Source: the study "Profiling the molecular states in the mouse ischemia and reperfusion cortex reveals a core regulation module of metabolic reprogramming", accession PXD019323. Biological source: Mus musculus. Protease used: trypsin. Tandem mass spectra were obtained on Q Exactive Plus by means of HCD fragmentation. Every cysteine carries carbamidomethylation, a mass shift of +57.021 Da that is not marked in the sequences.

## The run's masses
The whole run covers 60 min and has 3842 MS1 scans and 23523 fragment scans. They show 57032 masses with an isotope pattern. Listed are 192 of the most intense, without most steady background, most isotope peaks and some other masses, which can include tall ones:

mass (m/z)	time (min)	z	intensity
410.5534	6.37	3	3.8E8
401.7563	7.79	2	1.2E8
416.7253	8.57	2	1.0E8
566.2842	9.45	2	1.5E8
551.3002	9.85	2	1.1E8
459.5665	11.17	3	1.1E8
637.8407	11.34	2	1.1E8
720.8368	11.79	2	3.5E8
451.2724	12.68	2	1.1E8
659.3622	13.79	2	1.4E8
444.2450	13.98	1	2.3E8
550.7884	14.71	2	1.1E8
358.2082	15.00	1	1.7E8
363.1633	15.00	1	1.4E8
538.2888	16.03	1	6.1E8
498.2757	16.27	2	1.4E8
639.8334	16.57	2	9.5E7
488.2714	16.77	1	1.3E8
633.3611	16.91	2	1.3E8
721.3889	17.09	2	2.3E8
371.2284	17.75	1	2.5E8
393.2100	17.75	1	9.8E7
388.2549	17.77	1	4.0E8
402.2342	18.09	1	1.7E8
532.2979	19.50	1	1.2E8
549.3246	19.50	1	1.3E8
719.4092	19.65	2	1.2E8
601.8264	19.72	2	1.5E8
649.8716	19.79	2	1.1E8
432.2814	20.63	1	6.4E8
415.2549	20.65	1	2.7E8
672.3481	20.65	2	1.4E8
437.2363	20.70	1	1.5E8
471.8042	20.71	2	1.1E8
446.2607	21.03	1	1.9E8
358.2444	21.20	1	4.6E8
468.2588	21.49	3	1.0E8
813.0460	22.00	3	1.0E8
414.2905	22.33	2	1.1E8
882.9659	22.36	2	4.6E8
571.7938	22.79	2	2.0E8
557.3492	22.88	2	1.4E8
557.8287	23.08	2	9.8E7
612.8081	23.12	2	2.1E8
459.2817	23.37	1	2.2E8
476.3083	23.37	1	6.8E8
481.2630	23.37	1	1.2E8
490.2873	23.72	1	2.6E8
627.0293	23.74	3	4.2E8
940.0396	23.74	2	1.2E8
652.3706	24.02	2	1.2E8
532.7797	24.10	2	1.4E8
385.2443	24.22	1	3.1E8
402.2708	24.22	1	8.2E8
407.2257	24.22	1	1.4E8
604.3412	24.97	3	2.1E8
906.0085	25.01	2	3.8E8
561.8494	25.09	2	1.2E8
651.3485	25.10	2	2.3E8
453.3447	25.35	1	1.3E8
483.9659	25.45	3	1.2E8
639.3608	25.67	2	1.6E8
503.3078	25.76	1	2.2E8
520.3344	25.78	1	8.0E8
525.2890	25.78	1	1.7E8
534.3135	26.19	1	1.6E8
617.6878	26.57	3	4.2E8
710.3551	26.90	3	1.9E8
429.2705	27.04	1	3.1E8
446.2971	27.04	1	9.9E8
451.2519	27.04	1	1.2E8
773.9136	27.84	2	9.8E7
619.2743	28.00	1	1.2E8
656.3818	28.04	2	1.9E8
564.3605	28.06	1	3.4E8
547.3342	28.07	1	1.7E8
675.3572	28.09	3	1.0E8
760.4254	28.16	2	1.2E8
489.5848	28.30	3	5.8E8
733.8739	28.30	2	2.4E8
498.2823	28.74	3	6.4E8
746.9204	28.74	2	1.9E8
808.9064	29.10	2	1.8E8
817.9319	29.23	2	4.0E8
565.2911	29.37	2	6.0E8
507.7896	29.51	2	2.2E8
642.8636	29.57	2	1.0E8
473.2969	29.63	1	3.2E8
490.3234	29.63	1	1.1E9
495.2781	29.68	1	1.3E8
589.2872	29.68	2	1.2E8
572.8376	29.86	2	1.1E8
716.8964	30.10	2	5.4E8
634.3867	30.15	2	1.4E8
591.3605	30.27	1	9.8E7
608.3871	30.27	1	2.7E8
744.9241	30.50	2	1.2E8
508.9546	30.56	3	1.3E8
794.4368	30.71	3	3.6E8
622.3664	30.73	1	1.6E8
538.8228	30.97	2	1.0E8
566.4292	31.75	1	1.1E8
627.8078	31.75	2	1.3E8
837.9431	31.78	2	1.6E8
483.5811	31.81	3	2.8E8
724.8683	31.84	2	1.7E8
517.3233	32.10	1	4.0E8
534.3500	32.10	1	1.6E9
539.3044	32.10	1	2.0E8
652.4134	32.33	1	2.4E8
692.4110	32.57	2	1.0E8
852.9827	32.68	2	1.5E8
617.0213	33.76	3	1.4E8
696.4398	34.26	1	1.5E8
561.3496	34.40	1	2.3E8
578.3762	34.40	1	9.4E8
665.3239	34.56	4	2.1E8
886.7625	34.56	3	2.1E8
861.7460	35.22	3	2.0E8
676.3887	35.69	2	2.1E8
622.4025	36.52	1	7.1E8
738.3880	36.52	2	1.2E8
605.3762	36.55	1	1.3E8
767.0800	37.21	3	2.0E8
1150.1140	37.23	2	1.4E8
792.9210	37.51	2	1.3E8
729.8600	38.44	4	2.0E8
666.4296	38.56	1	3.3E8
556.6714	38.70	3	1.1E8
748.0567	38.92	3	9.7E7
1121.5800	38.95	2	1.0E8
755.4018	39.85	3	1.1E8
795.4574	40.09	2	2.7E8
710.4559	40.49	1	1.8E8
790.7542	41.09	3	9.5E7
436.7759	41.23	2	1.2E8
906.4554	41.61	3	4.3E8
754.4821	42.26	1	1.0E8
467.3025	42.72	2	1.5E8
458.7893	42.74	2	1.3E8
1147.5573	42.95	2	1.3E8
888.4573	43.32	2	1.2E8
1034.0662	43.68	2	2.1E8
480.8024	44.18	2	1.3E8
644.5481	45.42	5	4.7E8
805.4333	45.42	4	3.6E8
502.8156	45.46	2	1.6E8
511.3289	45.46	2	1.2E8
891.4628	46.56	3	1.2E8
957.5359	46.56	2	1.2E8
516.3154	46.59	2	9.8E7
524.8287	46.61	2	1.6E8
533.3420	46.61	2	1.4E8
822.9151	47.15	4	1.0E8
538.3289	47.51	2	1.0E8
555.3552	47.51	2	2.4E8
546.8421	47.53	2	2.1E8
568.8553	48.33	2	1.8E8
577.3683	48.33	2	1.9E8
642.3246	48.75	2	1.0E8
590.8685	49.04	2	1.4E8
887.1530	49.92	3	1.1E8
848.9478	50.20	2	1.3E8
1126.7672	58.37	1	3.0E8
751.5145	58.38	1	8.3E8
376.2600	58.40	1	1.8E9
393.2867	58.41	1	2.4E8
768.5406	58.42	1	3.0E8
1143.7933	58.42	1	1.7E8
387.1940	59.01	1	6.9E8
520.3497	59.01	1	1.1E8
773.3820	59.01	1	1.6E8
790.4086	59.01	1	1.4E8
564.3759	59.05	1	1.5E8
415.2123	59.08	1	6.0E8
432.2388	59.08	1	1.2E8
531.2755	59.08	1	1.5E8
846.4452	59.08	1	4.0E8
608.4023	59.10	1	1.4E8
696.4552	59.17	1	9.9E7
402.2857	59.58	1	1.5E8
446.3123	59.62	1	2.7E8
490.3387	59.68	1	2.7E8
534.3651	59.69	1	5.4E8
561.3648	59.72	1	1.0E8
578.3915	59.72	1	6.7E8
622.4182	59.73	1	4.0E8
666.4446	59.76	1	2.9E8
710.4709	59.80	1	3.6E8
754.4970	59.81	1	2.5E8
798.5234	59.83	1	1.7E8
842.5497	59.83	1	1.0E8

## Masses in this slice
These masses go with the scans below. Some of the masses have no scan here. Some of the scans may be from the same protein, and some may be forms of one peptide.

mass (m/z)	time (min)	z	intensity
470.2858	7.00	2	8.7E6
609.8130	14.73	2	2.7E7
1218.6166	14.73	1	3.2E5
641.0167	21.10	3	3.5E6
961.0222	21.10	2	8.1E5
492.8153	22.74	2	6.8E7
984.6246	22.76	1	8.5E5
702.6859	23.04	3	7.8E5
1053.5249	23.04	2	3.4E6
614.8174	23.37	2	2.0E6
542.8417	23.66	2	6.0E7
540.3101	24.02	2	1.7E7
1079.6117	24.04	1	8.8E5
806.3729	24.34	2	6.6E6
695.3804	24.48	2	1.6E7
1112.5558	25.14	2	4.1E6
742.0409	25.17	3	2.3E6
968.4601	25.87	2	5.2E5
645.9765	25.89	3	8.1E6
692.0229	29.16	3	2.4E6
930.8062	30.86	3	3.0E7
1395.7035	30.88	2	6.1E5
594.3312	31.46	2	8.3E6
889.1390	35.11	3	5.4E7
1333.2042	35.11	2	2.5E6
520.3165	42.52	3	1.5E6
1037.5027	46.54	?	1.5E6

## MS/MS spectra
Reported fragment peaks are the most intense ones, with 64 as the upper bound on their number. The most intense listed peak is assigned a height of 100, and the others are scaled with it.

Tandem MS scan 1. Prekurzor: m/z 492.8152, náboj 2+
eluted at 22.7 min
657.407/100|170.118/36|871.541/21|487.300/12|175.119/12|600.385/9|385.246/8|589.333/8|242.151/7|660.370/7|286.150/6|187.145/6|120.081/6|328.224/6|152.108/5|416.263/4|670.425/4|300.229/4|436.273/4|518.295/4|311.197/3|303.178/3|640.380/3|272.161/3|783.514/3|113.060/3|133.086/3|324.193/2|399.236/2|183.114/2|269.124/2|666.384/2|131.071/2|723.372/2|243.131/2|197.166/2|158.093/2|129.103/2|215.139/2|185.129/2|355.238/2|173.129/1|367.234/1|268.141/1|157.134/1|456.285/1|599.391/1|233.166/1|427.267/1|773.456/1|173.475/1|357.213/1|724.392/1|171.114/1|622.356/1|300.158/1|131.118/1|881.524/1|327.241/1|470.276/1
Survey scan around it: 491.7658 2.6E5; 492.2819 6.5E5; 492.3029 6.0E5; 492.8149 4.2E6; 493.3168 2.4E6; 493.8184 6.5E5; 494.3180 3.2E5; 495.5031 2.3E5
Peak identities:
ion	m/z
y6+	657.407
y7+	871.541
y4+	487.300
y1+	175.119
y5+	600.385
b3+	385.246
int LQ	242.151
y2-NH3+	286.150
b2+	328.224
y3+	416.263
a2+	300.229
y7++	436.273
b2-NH3+	311.197
y2+	303.178
y6-NH3+	640.380
int K[hydroxyisobutyryl]G	272.161
y3-NH3+	399.236
y1-NH3+	158.093
int LA	185.129
int GLAL	355.238
b3-H2O+	367.234
int LA-CO	157.134
int K[hydroxyisobutyryl]GLA	456.285
int GL	171.114
y4-NH3+	470.276
Candidate: LK[hydroxyisobutyryl]GLALQR, probability 90%
Protein: Spectrin alpha chain, non-erythrocytic 1 (Sptan1, P16546)

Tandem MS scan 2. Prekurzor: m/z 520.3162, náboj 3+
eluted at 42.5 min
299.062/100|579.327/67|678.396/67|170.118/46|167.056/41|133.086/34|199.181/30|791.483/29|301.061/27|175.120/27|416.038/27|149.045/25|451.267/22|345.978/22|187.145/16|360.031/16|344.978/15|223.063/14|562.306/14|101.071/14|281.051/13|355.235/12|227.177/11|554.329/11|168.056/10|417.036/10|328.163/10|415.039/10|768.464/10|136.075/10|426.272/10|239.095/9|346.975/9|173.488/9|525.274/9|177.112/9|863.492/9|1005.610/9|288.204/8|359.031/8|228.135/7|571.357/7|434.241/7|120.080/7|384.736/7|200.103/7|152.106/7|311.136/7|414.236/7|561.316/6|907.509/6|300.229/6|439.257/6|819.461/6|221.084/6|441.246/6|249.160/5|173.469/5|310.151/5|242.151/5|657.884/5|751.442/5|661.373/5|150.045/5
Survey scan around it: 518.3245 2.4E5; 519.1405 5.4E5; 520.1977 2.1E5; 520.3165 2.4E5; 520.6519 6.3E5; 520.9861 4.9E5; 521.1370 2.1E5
Peak identities:
ion	m/z
y4+	579.327
y5+	678.396
a2+	199.181
y6+	791.483
y1+	175.120
y3+	451.267
y4-NH3+	562.306
immonium Q	101.071
b3+	355.235
b2+	227.177
b5+	554.329
int QAQ	328.163
b6+	768.464
immonium Y	136.075
b4+	426.272
y7+	1005.610
y2+	288.204
y3-NH3+	434.241
b6++	384.736
int AQK[hydroxyisobutyryl]	414.236
y4-H2O+	561.316
int LQAQ	441.246
b6-NH3+	751.442
y5-NH3+	661.373
Candidate: LLQAQK[hydroxyisobutyryl]LVQYLR, probability 90%
Protein: Spectrin alpha chain, non-erythrocytic 1 (Sptan1, P16546)

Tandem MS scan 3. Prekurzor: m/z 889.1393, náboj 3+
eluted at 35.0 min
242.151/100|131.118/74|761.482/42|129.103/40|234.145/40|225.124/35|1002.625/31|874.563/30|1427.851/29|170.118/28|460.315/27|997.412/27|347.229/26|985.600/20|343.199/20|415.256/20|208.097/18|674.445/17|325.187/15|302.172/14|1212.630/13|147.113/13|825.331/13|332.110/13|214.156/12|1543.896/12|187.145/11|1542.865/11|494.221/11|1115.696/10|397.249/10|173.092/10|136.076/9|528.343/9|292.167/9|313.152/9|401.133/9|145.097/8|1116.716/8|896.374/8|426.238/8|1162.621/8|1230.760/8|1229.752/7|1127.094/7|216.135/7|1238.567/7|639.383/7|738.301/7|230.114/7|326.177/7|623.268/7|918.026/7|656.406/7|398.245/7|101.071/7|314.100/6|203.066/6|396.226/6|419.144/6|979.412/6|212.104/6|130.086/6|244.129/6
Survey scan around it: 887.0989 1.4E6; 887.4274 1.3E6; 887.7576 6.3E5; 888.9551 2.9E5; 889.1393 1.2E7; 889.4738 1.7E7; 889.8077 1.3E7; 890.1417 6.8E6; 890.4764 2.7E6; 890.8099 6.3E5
Peak identities:
ion	m/z
b2+	242.151
y6+	761.482
y1-H2O+	129.103
y2+	234.145
b2-NH3+	225.124
y8+	1002.625
y7+	874.563
y12+	1427.851
y4+	460.315
y3+	347.229
y8-NH3+	985.600
b3+	343.199
int LSK[hydroxyisobutyryl]	415.256
y5+	674.445
b3-H2O+	325.187
int SK[hydroxyisobutyryl]	302.172
y21++	1212.630
y1+	147.113
int SDE	332.110
a2+	214.156
y13+	1542.865
y9+	1115.696
int TA	173.092
immonium Y	136.076
int LSK[hydroxyisobutyryl]L	528.343
int YK	292.167
int PTN	313.152
int TA-CO	145.097
int PTNI	426.238
y10+ 13C	1230.760
y10+	1229.752
y2-H2O+	216.135
b11+	1238.567
int QT	230.114
b3-NH3+	326.177
immonium Q	101.071
int SDE-H2O	314.100
int SD	203.066
b4-H2O+	396.226
int SDES	419.144
int QT-H2O	212.104
y1-NH3+	130.086
int KD	244.129
Candidate: LQTASDESYKDPTNIQLSK[hydroxyisobutyryl]LLSK, probability 90%
Protein: a variant or close relative of Spectrin alpha chain, non-erythrocytic 1 (Sptan1, P16546)

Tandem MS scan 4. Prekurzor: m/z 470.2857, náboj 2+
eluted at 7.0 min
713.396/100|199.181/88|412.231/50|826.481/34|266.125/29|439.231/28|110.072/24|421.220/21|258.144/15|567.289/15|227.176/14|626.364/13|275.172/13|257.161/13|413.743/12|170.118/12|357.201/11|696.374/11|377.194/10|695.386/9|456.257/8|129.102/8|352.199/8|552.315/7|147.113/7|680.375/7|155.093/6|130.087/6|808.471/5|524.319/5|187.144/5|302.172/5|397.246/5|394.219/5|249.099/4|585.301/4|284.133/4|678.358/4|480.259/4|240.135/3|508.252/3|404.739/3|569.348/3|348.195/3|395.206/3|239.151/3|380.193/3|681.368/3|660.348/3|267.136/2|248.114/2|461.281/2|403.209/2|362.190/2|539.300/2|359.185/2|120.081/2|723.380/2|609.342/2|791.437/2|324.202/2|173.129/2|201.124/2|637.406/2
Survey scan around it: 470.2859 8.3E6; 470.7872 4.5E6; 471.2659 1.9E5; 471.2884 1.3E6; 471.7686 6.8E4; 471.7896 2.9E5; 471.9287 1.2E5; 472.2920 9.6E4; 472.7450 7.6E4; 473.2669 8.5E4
Peak identities:
ion	m/z
y5+	713.396
a2+	199.181
y3+	412.231
y6+	826.481
int HQ	266.125
int SK[hydroxyisobutyryl]H	439.231
immonium H	110.072
int SK[hydroxyisobutyryl]H-H2O	421.220
y2-NH3+	258.144
int SK[hydroxyisobutyryl]HQ	567.289
b2+	227.176
y4+	626.364
y2+	275.172
y2-H2O+	257.161
y6++	413.743
y5++	357.201
y5-NH3+	696.374
y5-H2O+	695.386
y1-H2O+	129.102
int K[hydroxyisobutyryl]H	352.199
int LSK[hydroxyisobutyryl]H	552.315
y1+	147.113
y1-NH3+	130.087
y6-H2O+	808.471
int SK[hydroxyisobutyryl]	302.172
y3-H2O+	394.219
int K[hydroxyisobutyryl]HQ	480.259
y6-H2O++	404.739
y5-H2O++	348.195
y3-NH3+	395.206
precursor-H2O++	461.281
y4-NH3+	609.342
b5-H2O++	324.202
int LS-CO	173.129
int LS	201.124
Candidate: LLSK[hydroxyisobutyryl]HQK, probability 90%
Protein: a variant or close relative of Spectrin alpha chain, non-erythrocytic 1 (Sptan1, P16546)

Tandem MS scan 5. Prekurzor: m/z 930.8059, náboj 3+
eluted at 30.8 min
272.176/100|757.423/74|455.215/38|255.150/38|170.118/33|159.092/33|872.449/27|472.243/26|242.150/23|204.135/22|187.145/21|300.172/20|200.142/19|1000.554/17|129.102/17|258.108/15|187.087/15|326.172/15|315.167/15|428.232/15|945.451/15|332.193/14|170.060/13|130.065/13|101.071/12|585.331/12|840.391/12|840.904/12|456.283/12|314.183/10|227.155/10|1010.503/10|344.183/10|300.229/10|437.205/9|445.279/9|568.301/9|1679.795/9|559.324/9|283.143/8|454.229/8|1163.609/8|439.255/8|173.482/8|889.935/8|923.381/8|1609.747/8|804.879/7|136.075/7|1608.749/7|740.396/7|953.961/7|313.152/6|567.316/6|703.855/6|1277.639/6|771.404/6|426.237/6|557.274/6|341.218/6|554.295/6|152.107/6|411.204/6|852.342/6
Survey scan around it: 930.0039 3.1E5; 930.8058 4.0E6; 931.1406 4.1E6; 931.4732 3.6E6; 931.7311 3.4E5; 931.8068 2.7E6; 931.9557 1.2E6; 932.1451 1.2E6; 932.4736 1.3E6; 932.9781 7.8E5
Peak identities:
ion	m/z
a2+	272.176
y7+	757.423
immonium W	159.092
y8+	872.449
int QEK[hydroxyisobutyryl]	472.243
int IQ	242.150
y2+	204.135
b2+	300.172
y9+	1000.554
y1-H2O+	129.102
int QE	258.108
int EK[hydroxyisobutyryl]-H2O	326.172
y3-NH3+	315.167
b3+	428.232
y17-NH3++	945.451
y3+	332.193
immonium Q	101.071
y15++	840.391
int K[hydroxyisobutyryl]LQ	456.283
y3-H2O+	314.183
y18++	1010.503
int EK[hydroxyisobutyryl]	344.183
y4+	445.279
y15+	1679.795
y5+	559.324
int QEK[hydroxyisobutyryl]-H2O	454.229
y10+	1163.609
y16++	889.935
y14+ 13C	1609.747
y14++	804.879
immonium Y	136.075
y14+	1608.749
y7-NH3+	740.396
y17++	953.961
int PTN	313.152
y12++	703.855
y11+	1277.639
b5+	771.404
int PTNL	426.237
b4+	557.274
int LQV	341.218
int PTNLQ	554.295
b3-NH3+	411.204
Candidate: WIQEK[hydroxyisobutyryl]LQVASDENYKDPTNLQGK, probability 90%
Protein: Spectrin alpha chain, non-erythrocytic 1 (Sptan1, P16546)

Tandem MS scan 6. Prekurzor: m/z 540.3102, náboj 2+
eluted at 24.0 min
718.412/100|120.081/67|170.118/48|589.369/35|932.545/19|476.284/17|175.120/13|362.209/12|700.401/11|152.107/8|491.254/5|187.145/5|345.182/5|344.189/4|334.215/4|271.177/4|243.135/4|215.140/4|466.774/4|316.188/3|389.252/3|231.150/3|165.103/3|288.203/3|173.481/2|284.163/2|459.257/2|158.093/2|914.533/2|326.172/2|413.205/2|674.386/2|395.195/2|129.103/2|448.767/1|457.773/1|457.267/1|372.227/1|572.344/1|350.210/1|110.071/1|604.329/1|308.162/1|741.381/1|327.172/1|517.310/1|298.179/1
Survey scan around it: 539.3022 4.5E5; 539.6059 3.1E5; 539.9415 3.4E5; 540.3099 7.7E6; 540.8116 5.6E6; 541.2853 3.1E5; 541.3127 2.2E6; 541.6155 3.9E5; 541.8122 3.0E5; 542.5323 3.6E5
Peak identities:
ion	m/z
y6+	718.412
immonium F	120.081
y5+	589.369
y7+	932.545
y4+	476.284
y1+	175.120
b2+	362.209
y6-H2O+	700.401
b3+	491.254
int TL-CO	187.145
b2-NH3+	345.182
a2+	334.215
y2-NH3+	271.177
int EL	243.135
int TL	215.140
y7++	466.774
y3+	389.252
y2+	288.203
y4-NH3+	459.257
y1-NH3+	158.093
y7-H2O+	914.533
y7-H2O++	457.773
int K[hydroxyisobutyryl]EL	457.267
y3-NH3+	372.227
y5-NH3+	572.344
Candidate: FK[hydroxyisobutyryl]ELSTLR, probability 90%
Protein: Spectrin alpha chain, non-erythrocytic 1 (Sptan1, P16546)

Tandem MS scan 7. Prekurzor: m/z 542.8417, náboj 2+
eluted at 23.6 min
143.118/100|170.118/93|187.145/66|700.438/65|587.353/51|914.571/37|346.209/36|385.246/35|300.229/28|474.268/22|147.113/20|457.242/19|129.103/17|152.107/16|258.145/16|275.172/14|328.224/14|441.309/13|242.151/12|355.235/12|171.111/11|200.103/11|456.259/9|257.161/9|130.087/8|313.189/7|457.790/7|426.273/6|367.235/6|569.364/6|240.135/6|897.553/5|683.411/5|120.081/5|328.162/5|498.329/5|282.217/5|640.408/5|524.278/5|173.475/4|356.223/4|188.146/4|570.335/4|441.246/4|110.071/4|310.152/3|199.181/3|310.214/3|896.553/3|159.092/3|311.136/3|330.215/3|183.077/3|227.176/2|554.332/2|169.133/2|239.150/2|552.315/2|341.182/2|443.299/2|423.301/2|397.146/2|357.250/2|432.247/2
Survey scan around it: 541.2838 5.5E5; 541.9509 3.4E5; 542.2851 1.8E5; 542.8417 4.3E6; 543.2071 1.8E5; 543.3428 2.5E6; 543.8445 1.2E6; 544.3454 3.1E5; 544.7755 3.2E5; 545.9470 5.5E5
Peak identities:
ion	m/z
a2+	143.118
y6+	700.438
y5+	587.353
y7+	914.571
y3+	346.209
b3+	385.246
int IK[hydroxyisobutyryl]-CO	300.229
y4+	474.268
y1+	147.113
y4-NH3+	457.242
y1-H2O+	129.103
y2-NH3+	258.145
y2+	275.172
int IK[hydroxyisobutyryl]	328.224
int IK[hydroxyisobutyryl]L	441.309
int LQ	242.151
int LLQ	355.235
b2+	171.111
int QA	200.103
y4-H2O+	456.259
y2-H2O+	257.161
y1-NH3+	130.087
int LQA	313.189
y7++	457.790
int LLQA	426.273
b3-H2O+	367.235
int K[hydroxyisobutyryl]LLQ	569.364
y6-NH3+	683.411
int QAQ	328.162
b4+	498.329
int LQAQ	441.246
int LL-CO	199.181
int LL	227.176
a3+	357.250
Candidate: GIK[hydroxyisobutyryl]LLQAQK, probability 90%
Protein: Spectrin alpha chain, non-erythrocytic 1 (Sptan1, P16546)

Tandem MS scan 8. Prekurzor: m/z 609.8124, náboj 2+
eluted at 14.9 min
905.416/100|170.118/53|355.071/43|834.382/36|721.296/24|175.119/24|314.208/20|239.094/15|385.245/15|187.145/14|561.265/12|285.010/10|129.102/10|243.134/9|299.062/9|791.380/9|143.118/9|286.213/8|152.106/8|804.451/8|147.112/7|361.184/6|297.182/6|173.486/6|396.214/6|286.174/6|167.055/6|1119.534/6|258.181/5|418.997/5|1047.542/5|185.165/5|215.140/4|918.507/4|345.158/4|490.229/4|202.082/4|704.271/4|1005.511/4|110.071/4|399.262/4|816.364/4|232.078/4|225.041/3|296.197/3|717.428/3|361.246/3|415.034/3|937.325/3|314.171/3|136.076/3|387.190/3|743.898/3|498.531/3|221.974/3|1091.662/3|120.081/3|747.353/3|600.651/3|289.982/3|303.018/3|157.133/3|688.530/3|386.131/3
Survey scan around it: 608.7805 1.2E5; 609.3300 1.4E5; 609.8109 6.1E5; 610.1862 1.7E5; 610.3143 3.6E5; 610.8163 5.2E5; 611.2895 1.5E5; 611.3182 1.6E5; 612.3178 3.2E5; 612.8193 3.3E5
Peak identities:
ion	m/z
y8+	905.416
y7+	834.382
y6+	721.296
y1+	175.119
b2+	314.208
b3+	385.245
y5+	561.265
a2+	286.213
y3+	361.184
b2-NH3+	297.182
int ALC	345.158
y4+	490.229
y6-NH3+	704.271
int K[hydroxyisobutyryl]AL	399.262
y7-H2O+	816.364
int CA	232.078
b2-H2O+	296.197
Candidate: VK[hydroxyisobutyryl]ALCAEADR, probability 90%
Protein: Spectrin alpha chain, non-erythrocytic 1 (Sptan1, P16546)

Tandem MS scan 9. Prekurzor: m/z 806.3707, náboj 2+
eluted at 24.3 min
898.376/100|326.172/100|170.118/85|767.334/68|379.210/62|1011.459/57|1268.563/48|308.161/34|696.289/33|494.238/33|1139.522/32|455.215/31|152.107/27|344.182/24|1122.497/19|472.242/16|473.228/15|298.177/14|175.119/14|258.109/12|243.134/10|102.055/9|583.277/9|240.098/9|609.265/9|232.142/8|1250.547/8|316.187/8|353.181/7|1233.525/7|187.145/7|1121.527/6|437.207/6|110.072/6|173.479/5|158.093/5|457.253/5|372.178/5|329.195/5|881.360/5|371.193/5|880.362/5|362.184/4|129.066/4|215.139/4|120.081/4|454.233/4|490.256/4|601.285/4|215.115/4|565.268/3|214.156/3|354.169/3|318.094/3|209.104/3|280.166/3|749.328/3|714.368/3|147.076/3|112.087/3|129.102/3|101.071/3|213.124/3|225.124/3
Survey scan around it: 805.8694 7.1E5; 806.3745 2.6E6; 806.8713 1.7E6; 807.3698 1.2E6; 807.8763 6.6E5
Peak identities:
ion	m/z
y8+	898.376
b2-H2O+	326.172
y7+	767.334
y3+	379.210
y9+	1011.459
y11+	1268.563
y4+	494.238
y10+	1139.522
b3-H2O+	455.215
b2+	344.182
y10-NH3+	1122.497
int K[hydroxyisobutyryl]EQ	472.242
b3+	473.228
y1+	175.119
int EQ	258.109
a1+	102.055
b4-H2O+	583.277
int EQ-H2O	240.098
y5+	609.265
y2+	232.142
y11-H2O+	1250.547
a2+	316.187
int EQL-H2O	353.181
b10+	1233.525
y1-NH3+	158.093
y8-H2O+ 13C	881.360
int EQL	371.193
y8-H2O+	880.362
y3-NH3+	362.184
immonium F	120.081
int K[hydroxyisobutyryl]EQ-H2O	454.233
b4+	601.285
y2-NH3+	215.115
int SDD	318.094
y7-H2O+	749.328
b5+	714.368
immonium R-NH3	112.087
immonium Q	101.071
Candidate: EK[hydroxyisobutyryl]EQLMASDDFGR, probability 90%
Protein: Spectrin alpha chain, non-erythrocytic 1 (Sptan1, P16546)

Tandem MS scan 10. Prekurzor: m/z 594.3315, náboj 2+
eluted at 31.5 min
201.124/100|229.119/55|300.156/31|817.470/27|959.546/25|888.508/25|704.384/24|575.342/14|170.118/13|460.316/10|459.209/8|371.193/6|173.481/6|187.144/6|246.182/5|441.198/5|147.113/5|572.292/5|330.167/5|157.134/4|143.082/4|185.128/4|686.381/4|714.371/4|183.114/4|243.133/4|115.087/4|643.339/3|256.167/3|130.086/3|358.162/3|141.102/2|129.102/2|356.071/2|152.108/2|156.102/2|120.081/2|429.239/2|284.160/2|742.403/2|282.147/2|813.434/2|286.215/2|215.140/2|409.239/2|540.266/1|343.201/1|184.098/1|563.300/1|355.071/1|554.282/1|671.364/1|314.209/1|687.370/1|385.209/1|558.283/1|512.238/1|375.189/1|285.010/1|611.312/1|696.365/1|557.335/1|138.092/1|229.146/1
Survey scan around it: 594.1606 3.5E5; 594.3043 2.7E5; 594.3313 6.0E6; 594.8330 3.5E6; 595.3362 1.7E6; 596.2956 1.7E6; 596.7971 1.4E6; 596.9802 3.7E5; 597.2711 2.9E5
Peak identities:
ion	m/z
a2+	201.124
b2+	229.119
b3+	300.156
y6+	817.470
y8+	959.546
y7+	888.508
y5+	704.384
y4+	575.342
y3+	460.316
int EDK[hydroxyisobutyryl]	459.209
b4+	371.193
y2+	246.182
int EDK[hydroxyisobutyryl]-H2O	441.198
y1+	147.113
int LEDK[hydroxyisobutyryl]	572.292
int DK[hydroxyisobutyryl]	330.167
int LA-CO	157.134
int AA	143.082
int LA	185.128
y5-H2O+	686.381
int LE	243.133
int AA-CO	115.087
int LAA	256.167
y1-NH3+	130.086
int LED	358.162
y1-H2O+	129.102
int DK[hydroxyisobutyryl]V	429.239
b3-H2O+	282.147
int K[hydroxyisobutyryl]V-CO	286.215
int LE-CO	215.140
y6++	409.239
a4+	343.201
int K[hydroxyisobutyryl]V	314.209
int AALE	385.209
int EDK[hydroxyisobutyryl]V	558.283
y4-H2O+	557.335
Candidate: DLAALEDK[hydroxyisobutyryl]VK, probability 90%
Protein: Spectrin alpha chain, non-erythrocytic 1 (Sptan1, P16546)

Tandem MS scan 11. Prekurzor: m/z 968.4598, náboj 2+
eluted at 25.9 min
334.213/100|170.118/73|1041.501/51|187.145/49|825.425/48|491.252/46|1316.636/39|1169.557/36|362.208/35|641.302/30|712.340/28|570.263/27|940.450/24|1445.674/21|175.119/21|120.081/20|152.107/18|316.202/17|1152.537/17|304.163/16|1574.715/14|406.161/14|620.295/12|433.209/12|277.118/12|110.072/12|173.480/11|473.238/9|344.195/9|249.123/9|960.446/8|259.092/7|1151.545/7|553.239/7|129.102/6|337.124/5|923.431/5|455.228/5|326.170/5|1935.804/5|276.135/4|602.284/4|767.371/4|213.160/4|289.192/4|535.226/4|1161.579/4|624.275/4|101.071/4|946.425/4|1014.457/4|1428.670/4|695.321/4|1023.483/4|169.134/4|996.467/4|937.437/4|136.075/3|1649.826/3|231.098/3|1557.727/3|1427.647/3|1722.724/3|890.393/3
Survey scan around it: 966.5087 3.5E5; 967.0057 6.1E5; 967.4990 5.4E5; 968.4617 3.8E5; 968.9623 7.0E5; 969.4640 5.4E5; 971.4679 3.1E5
Peak identities:
ion	m/z
a2+	334.213
y9+	1041.501
a1+	187.145
y7+	825.425
b3+	491.252
y11+	1316.636
y10+	1169.557
b2+	362.208
y5+	641.302
y6+	712.340
y4+	570.263
y8+	940.450
y12+	1445.674
y1+	175.119
immonium F	120.081
y10-NH3+	1152.537
y2+	304.163
y13+	1574.715
int FEE	406.161
b4+	620.295
y3+	433.209
int FE	277.118
immonium H	110.072
b3-H2O+	473.238
b2-H2O+	344.195
int FE-CO	249.123
int EE	259.092
y10-H2O+	1151.545
y4-NH3+	553.239
y8-NH3+	923.431
int FQ	276.135
b4-H2O+	602.284
b5+	767.371
y5-NH3+	624.275
immonium Q	101.071
y6-NH3+	695.321
y9-H2O+	1023.483
b7+	996.467
int EE-CO	231.098
y12-H2O+	1427.647
Candidate: K[hydroxyisobutyryl]FEEFQTDLAAHEER, probability 90%
Protein: Spectrin alpha chain, non-erythrocytic 1 (Sptan1, P16546)

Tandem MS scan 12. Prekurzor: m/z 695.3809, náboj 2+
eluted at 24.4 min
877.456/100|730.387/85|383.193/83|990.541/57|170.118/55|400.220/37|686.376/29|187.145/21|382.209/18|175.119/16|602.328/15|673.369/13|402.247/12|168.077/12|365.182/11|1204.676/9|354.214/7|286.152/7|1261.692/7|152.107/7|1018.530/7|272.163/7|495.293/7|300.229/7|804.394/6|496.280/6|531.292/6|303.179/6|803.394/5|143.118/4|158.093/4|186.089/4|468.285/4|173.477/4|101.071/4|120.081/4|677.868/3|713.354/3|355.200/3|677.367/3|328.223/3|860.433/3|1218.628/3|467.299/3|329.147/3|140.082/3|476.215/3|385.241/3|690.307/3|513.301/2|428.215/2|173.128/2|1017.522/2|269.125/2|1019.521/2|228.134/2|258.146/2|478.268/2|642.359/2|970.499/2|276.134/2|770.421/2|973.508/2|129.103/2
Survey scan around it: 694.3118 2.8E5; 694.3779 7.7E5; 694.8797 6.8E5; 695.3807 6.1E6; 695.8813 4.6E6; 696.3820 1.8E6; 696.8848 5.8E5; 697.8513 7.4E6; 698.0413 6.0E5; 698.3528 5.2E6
Peak identities:
ion	m/z
y8+	877.456
y7+	730.387
b3-NH3+	383.193
y9+	990.541
b3+	400.220
precursor-H2O++	686.376
b3-H2O+	382.209
y1+	175.119
y5+	602.328
y6+	673.369
y3+	402.247
b2-H2O+	168.077
y10+	1204.676
y2-NH3+	286.152
y11+	1261.692
int GK[hydroxyisobutyryl]	272.163
b4-H2O+	495.293
int K[hydroxyisobutyryl]L-CO	300.229
b4-NH3+	496.280
y4+	531.292
y2+	303.179
a2+	158.093
b2+	186.089
a1+	101.071
immonium F	120.081
y7-NH3+	713.354
int K[hydroxyisobutyryl]L	328.223
y8-NH3+	860.433
int GAAE	329.147
b4+	513.301
int AEVQ	428.215
int VQ	228.134
b5-H2O+	642.359
b9-H2O+	970.499
int FGA	276.134
b7-H2O+	770.421
y9-NH3+	973.508
Candidate: QGK[hydroxyisobutyryl]LFGAAEVQR, probability 90%
Protein: Spectrin alpha chain, non-erythrocytic 1 (Sptan1, P16546)

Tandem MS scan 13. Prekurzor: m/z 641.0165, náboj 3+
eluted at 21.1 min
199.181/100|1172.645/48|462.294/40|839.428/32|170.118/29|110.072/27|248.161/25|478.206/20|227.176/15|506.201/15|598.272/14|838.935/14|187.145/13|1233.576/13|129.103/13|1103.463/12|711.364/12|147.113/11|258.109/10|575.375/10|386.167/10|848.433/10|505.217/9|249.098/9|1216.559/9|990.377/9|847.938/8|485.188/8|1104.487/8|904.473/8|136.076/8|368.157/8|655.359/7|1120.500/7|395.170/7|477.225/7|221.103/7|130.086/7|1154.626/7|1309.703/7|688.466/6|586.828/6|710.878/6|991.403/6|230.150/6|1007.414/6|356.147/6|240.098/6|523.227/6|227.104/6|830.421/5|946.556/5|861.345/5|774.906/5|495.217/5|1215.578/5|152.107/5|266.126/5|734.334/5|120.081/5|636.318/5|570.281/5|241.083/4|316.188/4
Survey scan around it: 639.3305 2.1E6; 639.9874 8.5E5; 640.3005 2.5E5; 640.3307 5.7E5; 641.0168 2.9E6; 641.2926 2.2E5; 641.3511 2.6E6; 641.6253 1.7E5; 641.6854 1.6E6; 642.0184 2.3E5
Peak identities:
ion	m/z
a2+	199.181
y9+	1172.645
y3+	462.294
y13-NH3++	839.428
immonium H	110.072
y2+	248.161
b2+	227.176
int PEEEL	598.272
y13-H2O++	838.935
b10+	1233.576
y1-H2O+	129.103
y1+	147.113
int QE	258.109
y4+	575.375
int QEQ	386.167
y13++ 13C	848.433
b10-NH3+	1216.559
y13++	847.938
int PEEE	485.188
y14++	904.473
int QEQ-H2O	368.157
y10++	655.359
int EQH	395.170
y1-NH3+	130.086
y9-H2O+	1154.626
y10+	1309.703
y5+	688.466
y9++	586.828
y11-NH3++	710.878
y2-H2O+	230.150
int PEE	356.147
int QE-H2O	240.098
int QEQH	523.227
int PE	227.104
y7+	946.556
y12-H2O++	774.906
b10-H2O+	1215.578
int QH	266.126
int K[hydroxyisobutyryl]T	316.188
Candidate: LIQEQHPEEELIK[hydroxyisobutyryl]TK, probability 90%
Protein: Spectrin alpha chain, non-erythrocytic 1 (Sptan1, P16546)

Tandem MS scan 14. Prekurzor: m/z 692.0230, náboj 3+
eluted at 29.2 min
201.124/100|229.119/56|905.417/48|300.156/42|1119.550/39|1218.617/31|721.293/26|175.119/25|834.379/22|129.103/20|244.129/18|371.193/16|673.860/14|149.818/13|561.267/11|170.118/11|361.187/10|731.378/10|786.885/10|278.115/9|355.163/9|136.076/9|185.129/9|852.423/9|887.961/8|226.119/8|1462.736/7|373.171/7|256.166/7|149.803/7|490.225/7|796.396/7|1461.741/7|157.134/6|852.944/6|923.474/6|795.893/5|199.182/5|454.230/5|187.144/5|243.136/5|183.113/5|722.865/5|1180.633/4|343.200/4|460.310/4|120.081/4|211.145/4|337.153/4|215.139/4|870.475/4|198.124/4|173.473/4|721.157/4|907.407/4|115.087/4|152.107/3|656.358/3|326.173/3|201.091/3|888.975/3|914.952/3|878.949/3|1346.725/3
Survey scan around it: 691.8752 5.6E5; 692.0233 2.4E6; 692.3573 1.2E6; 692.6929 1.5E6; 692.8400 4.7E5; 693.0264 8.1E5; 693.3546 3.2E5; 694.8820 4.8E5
Against scan 8, the neutral mass is about 855.44 Da heavier. Recurring here: that scan's y1+, y3+, y4+, y5+, y6+, y7+ and y8+.
Peak identities:
ion	m/z
a2+	201.124
b2+	229.119
y8+	905.417
b3+	300.156
y9+	1119.550
y10+	1218.617
y6+	721.293
y1+	175.119
y7+	834.379
int DK	244.129
b4+	371.193
y11++	673.860
y5+	561.267
y3+	361.187
y12++	731.378
y13-H2O++	786.885
int EDK-H2O	355.163
int LA	185.129
y15++	887.961
y12+ 13C	1462.736
int EDK	373.171
int LAA	256.166
y4+	490.225
y13++ 13C	796.396
y12+	1461.741
int LA-CO	157.134
y16++	923.474
y13++	795.893
int LE	243.136
y12-NH3++	722.865
a4+	343.200
int LE-CO	215.139
y15-H2O++	878.949
y11+	1346.725
Candidate: DLAALEDKVK[hydroxyisobutyryl]ALCAEADR, probability 90%
Protein: Spectrin alpha chain, non-erythrocytic 1 (Sptan1, P16546)

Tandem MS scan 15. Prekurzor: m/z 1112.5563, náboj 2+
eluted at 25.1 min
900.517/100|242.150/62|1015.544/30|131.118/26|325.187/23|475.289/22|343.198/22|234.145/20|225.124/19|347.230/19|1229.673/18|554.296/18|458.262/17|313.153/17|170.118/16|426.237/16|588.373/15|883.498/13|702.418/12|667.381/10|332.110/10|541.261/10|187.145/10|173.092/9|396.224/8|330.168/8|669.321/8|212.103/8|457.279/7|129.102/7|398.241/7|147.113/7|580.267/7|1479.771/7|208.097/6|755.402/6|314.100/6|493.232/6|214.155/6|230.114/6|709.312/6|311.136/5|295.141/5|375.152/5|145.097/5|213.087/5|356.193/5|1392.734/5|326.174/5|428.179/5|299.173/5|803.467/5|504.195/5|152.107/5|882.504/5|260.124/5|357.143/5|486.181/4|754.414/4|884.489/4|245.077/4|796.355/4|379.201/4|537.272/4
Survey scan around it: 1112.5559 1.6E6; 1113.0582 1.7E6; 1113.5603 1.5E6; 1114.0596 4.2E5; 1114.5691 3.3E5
Relative to scan 3, this peptide measures about 441.30 Da lighter. Shared peaks include that scan's b2+, b3+, y1+, y2+ and y3+.
Peak identities:
ion	m/z
y8+	900.517
b2+	242.150
y9+	1015.544
b3-H2O+	325.187
y4+	475.289
b3+	343.198
y2+	234.145
b2-NH3+	225.124
y3+	347.230
y10+	1229.673
int PTNIQ	554.296
y4-NH3+	458.262
int PTN	313.153
int PTNI	426.237
y5+	588.373
y8-NH3+	883.498
y6+	702.418
int PTNIQL	667.381
int SDE	332.110
int TA	173.092
b4-H2O+	396.224
int K[hydroxyisobutyryl]D	330.168
int QT-H2O	212.103
y4-H2O+	457.279
y1-H2O+	129.102
y1+	147.113
y12+	1479.771
int SDE-H2O	314.100
int YK[hydroxyisobutyryl]D	493.232
a2+	214.155
int QT	230.114
int PTN-H2O	295.141
int TASD	375.152
int TA-CO	145.097
int DP	213.087
int NIQ	356.193
y11+	1392.734
b3-NH3+	326.174
int DPTN	428.179
y7+	803.467
y8-H2O+	882.504
int TAS	260.124
int DE	245.077
Candidate: LQTASDESYK[hydroxyisobutyryl]DPTNIQLSK, probability 90%
Protein: a variant or close relative of Spectrin alpha chain, non-erythrocytic 1 (Sptan1, P16546)

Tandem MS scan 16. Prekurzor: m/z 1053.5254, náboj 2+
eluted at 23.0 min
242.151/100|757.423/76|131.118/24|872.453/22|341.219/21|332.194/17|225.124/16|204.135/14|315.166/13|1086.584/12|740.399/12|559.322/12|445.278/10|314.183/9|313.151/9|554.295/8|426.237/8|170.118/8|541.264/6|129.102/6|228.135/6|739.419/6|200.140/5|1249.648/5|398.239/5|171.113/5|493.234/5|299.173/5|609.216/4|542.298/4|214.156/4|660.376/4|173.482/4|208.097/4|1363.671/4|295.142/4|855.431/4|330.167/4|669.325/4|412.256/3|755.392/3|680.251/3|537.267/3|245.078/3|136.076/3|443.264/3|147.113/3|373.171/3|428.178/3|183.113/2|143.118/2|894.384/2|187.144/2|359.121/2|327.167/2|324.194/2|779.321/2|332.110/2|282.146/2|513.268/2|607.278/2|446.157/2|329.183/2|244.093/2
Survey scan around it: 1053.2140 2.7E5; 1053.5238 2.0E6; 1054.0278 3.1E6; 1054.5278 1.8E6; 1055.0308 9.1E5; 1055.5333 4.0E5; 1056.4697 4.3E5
Compared with scan 5, the neutral mass is about 684.36 Da lighter. The peaks in common include that scan's y2+, y3+, y4+, y5+, y7+ and y8+.
Peak identities:
ion	m/z
b2+	242.151
y7+	757.423
y8+	872.453
b3+	341.219
y3+	332.194
b2-NH3+	225.124
y2+	204.135
y3-NH3+	315.166
y9+	1086.584
y7-NH3+	740.399
y5+	559.322
y4+	445.278
y3-H2O+	314.183
int PTN	313.151
int PTNLQ	554.295
int PTNL	426.237
y1-H2O+	129.102
int QV	228.135
y7-H2O+	739.419
int QV-CO	200.140
y10+	1249.648
int VA	171.113
int YK[hydroxyisobutyryl]D	493.234
int QVA	299.173
y5-NH3+	542.298
a2+	214.156
y6+	660.376
int PTN-H2O	295.142
y8-NH3+	855.431
int K[hydroxyisobutyryl]D	330.167
b4+	412.256
int DE	245.078
immonium Y	136.076
y1+	147.113
int VASD	373.171
int DPTN	428.178
int VA-CO	143.118
int DEN	359.121
b3-NH3+	324.194
int SDE	332.110
int NYK[hydroxyisobutyryl]D	607.278
int SDEN	446.157
int TNL	329.183
int EN	244.093
Candidate: LQVASDENYK[hydroxyisobutyryl]DPTNLQGK, probability 90%
Protein: Spectrin alpha chain, non-erythrocytic 1 (Sptan1, P16546)

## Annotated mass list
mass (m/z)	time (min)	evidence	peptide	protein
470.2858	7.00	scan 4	LLSK[hydroxyisobutyryl]HQK	a variant or close relative of Sptan1
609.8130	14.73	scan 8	VK[hydroxyisobutyryl]ALCAEADR	Sptan1
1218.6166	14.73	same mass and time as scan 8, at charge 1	VK[hydroxyisobutyryl]ALCAEADR	Sptan1
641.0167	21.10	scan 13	LIQEQHPEEELIK[hydroxyisobutyryl]TK	Sptan1
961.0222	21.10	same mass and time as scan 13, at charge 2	LIQEQHPEEELIK[hydroxyisobutyryl]TK	Sptan1
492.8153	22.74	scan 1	LK[hydroxyisobutyryl]GLALQR	Sptan1
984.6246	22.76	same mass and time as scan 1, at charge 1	LK[hydroxyisobutyryl]GLALQR	Sptan1
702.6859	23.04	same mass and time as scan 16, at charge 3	LQVASDENYK[hydroxyisobutyryl]DPTNLQGK	Sptan1
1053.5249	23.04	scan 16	LQVASDENYK[hydroxyisobutyryl]DPTNLQGK	Sptan1
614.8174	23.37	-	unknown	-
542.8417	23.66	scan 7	GIK[hydroxyisobutyryl]LLQAQK	Sptan1
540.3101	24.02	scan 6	FK[hydroxyisobutyryl]ELSTLR	Sptan1
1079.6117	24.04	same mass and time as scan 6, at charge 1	FK[hydroxyisobutyryl]ELSTLR	Sptan1
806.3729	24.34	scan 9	EK[hydroxyisobutyryl]EQLMASDDFGR	Sptan1
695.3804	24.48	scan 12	QGK[hydroxyisobutyryl]LFGAAEVQR	Sptan1
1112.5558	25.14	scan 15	LQTASDESYK[hydroxyisobutyryl]DPTNIQLSK	a variant or close relative of Sptan1
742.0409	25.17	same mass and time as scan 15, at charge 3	LQTASDESYK[hydroxyisobutyryl]DPTNIQLSK	a variant or close relative of Sptan1
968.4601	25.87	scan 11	K[hydroxyisobutyryl]FEEFQTDLAAHEER	Sptan1
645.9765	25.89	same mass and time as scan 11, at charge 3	K[hydroxyisobutyryl]FEEFQTDLAAHEER	Sptan1
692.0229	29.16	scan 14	DLAALEDKVK[hydroxyisobutyryl]ALCAEADR	Sptan1
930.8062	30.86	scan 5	WIQEK[hydroxyisobutyryl]LQVASDENYKDPTNLQGK	Sptan1
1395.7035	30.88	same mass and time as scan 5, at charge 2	WIQEK[hydroxyisobutyryl]LQVASDENYKDPTNLQGK	Sptan1
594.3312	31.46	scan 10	DLAALEDK[hydroxyisobutyryl]VK	Sptan1
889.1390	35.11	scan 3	LQTASDESYKDPTNIQLSK[hydroxyisobutyryl]LLSK	a variant or close relative of Sptan1
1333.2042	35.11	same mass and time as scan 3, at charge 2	LQTASDESYKDPTNIQLSK[hydroxyisobutyryl]LLSK	a variant or close relative of Sptan1
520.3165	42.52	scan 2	LLQAQK[hydroxyisobutyryl]LVQYLR	Sptan1
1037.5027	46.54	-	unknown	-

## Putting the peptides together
- Scans 1, 2, 3, 4, 5, 6, 7, 8, 9, 10, 11, 12, 13, 14, 15 and 16: 16 peptides of Spectrin alpha chain, non-erythrocytic 1 (Sptan1, P16546) or of its close relatives.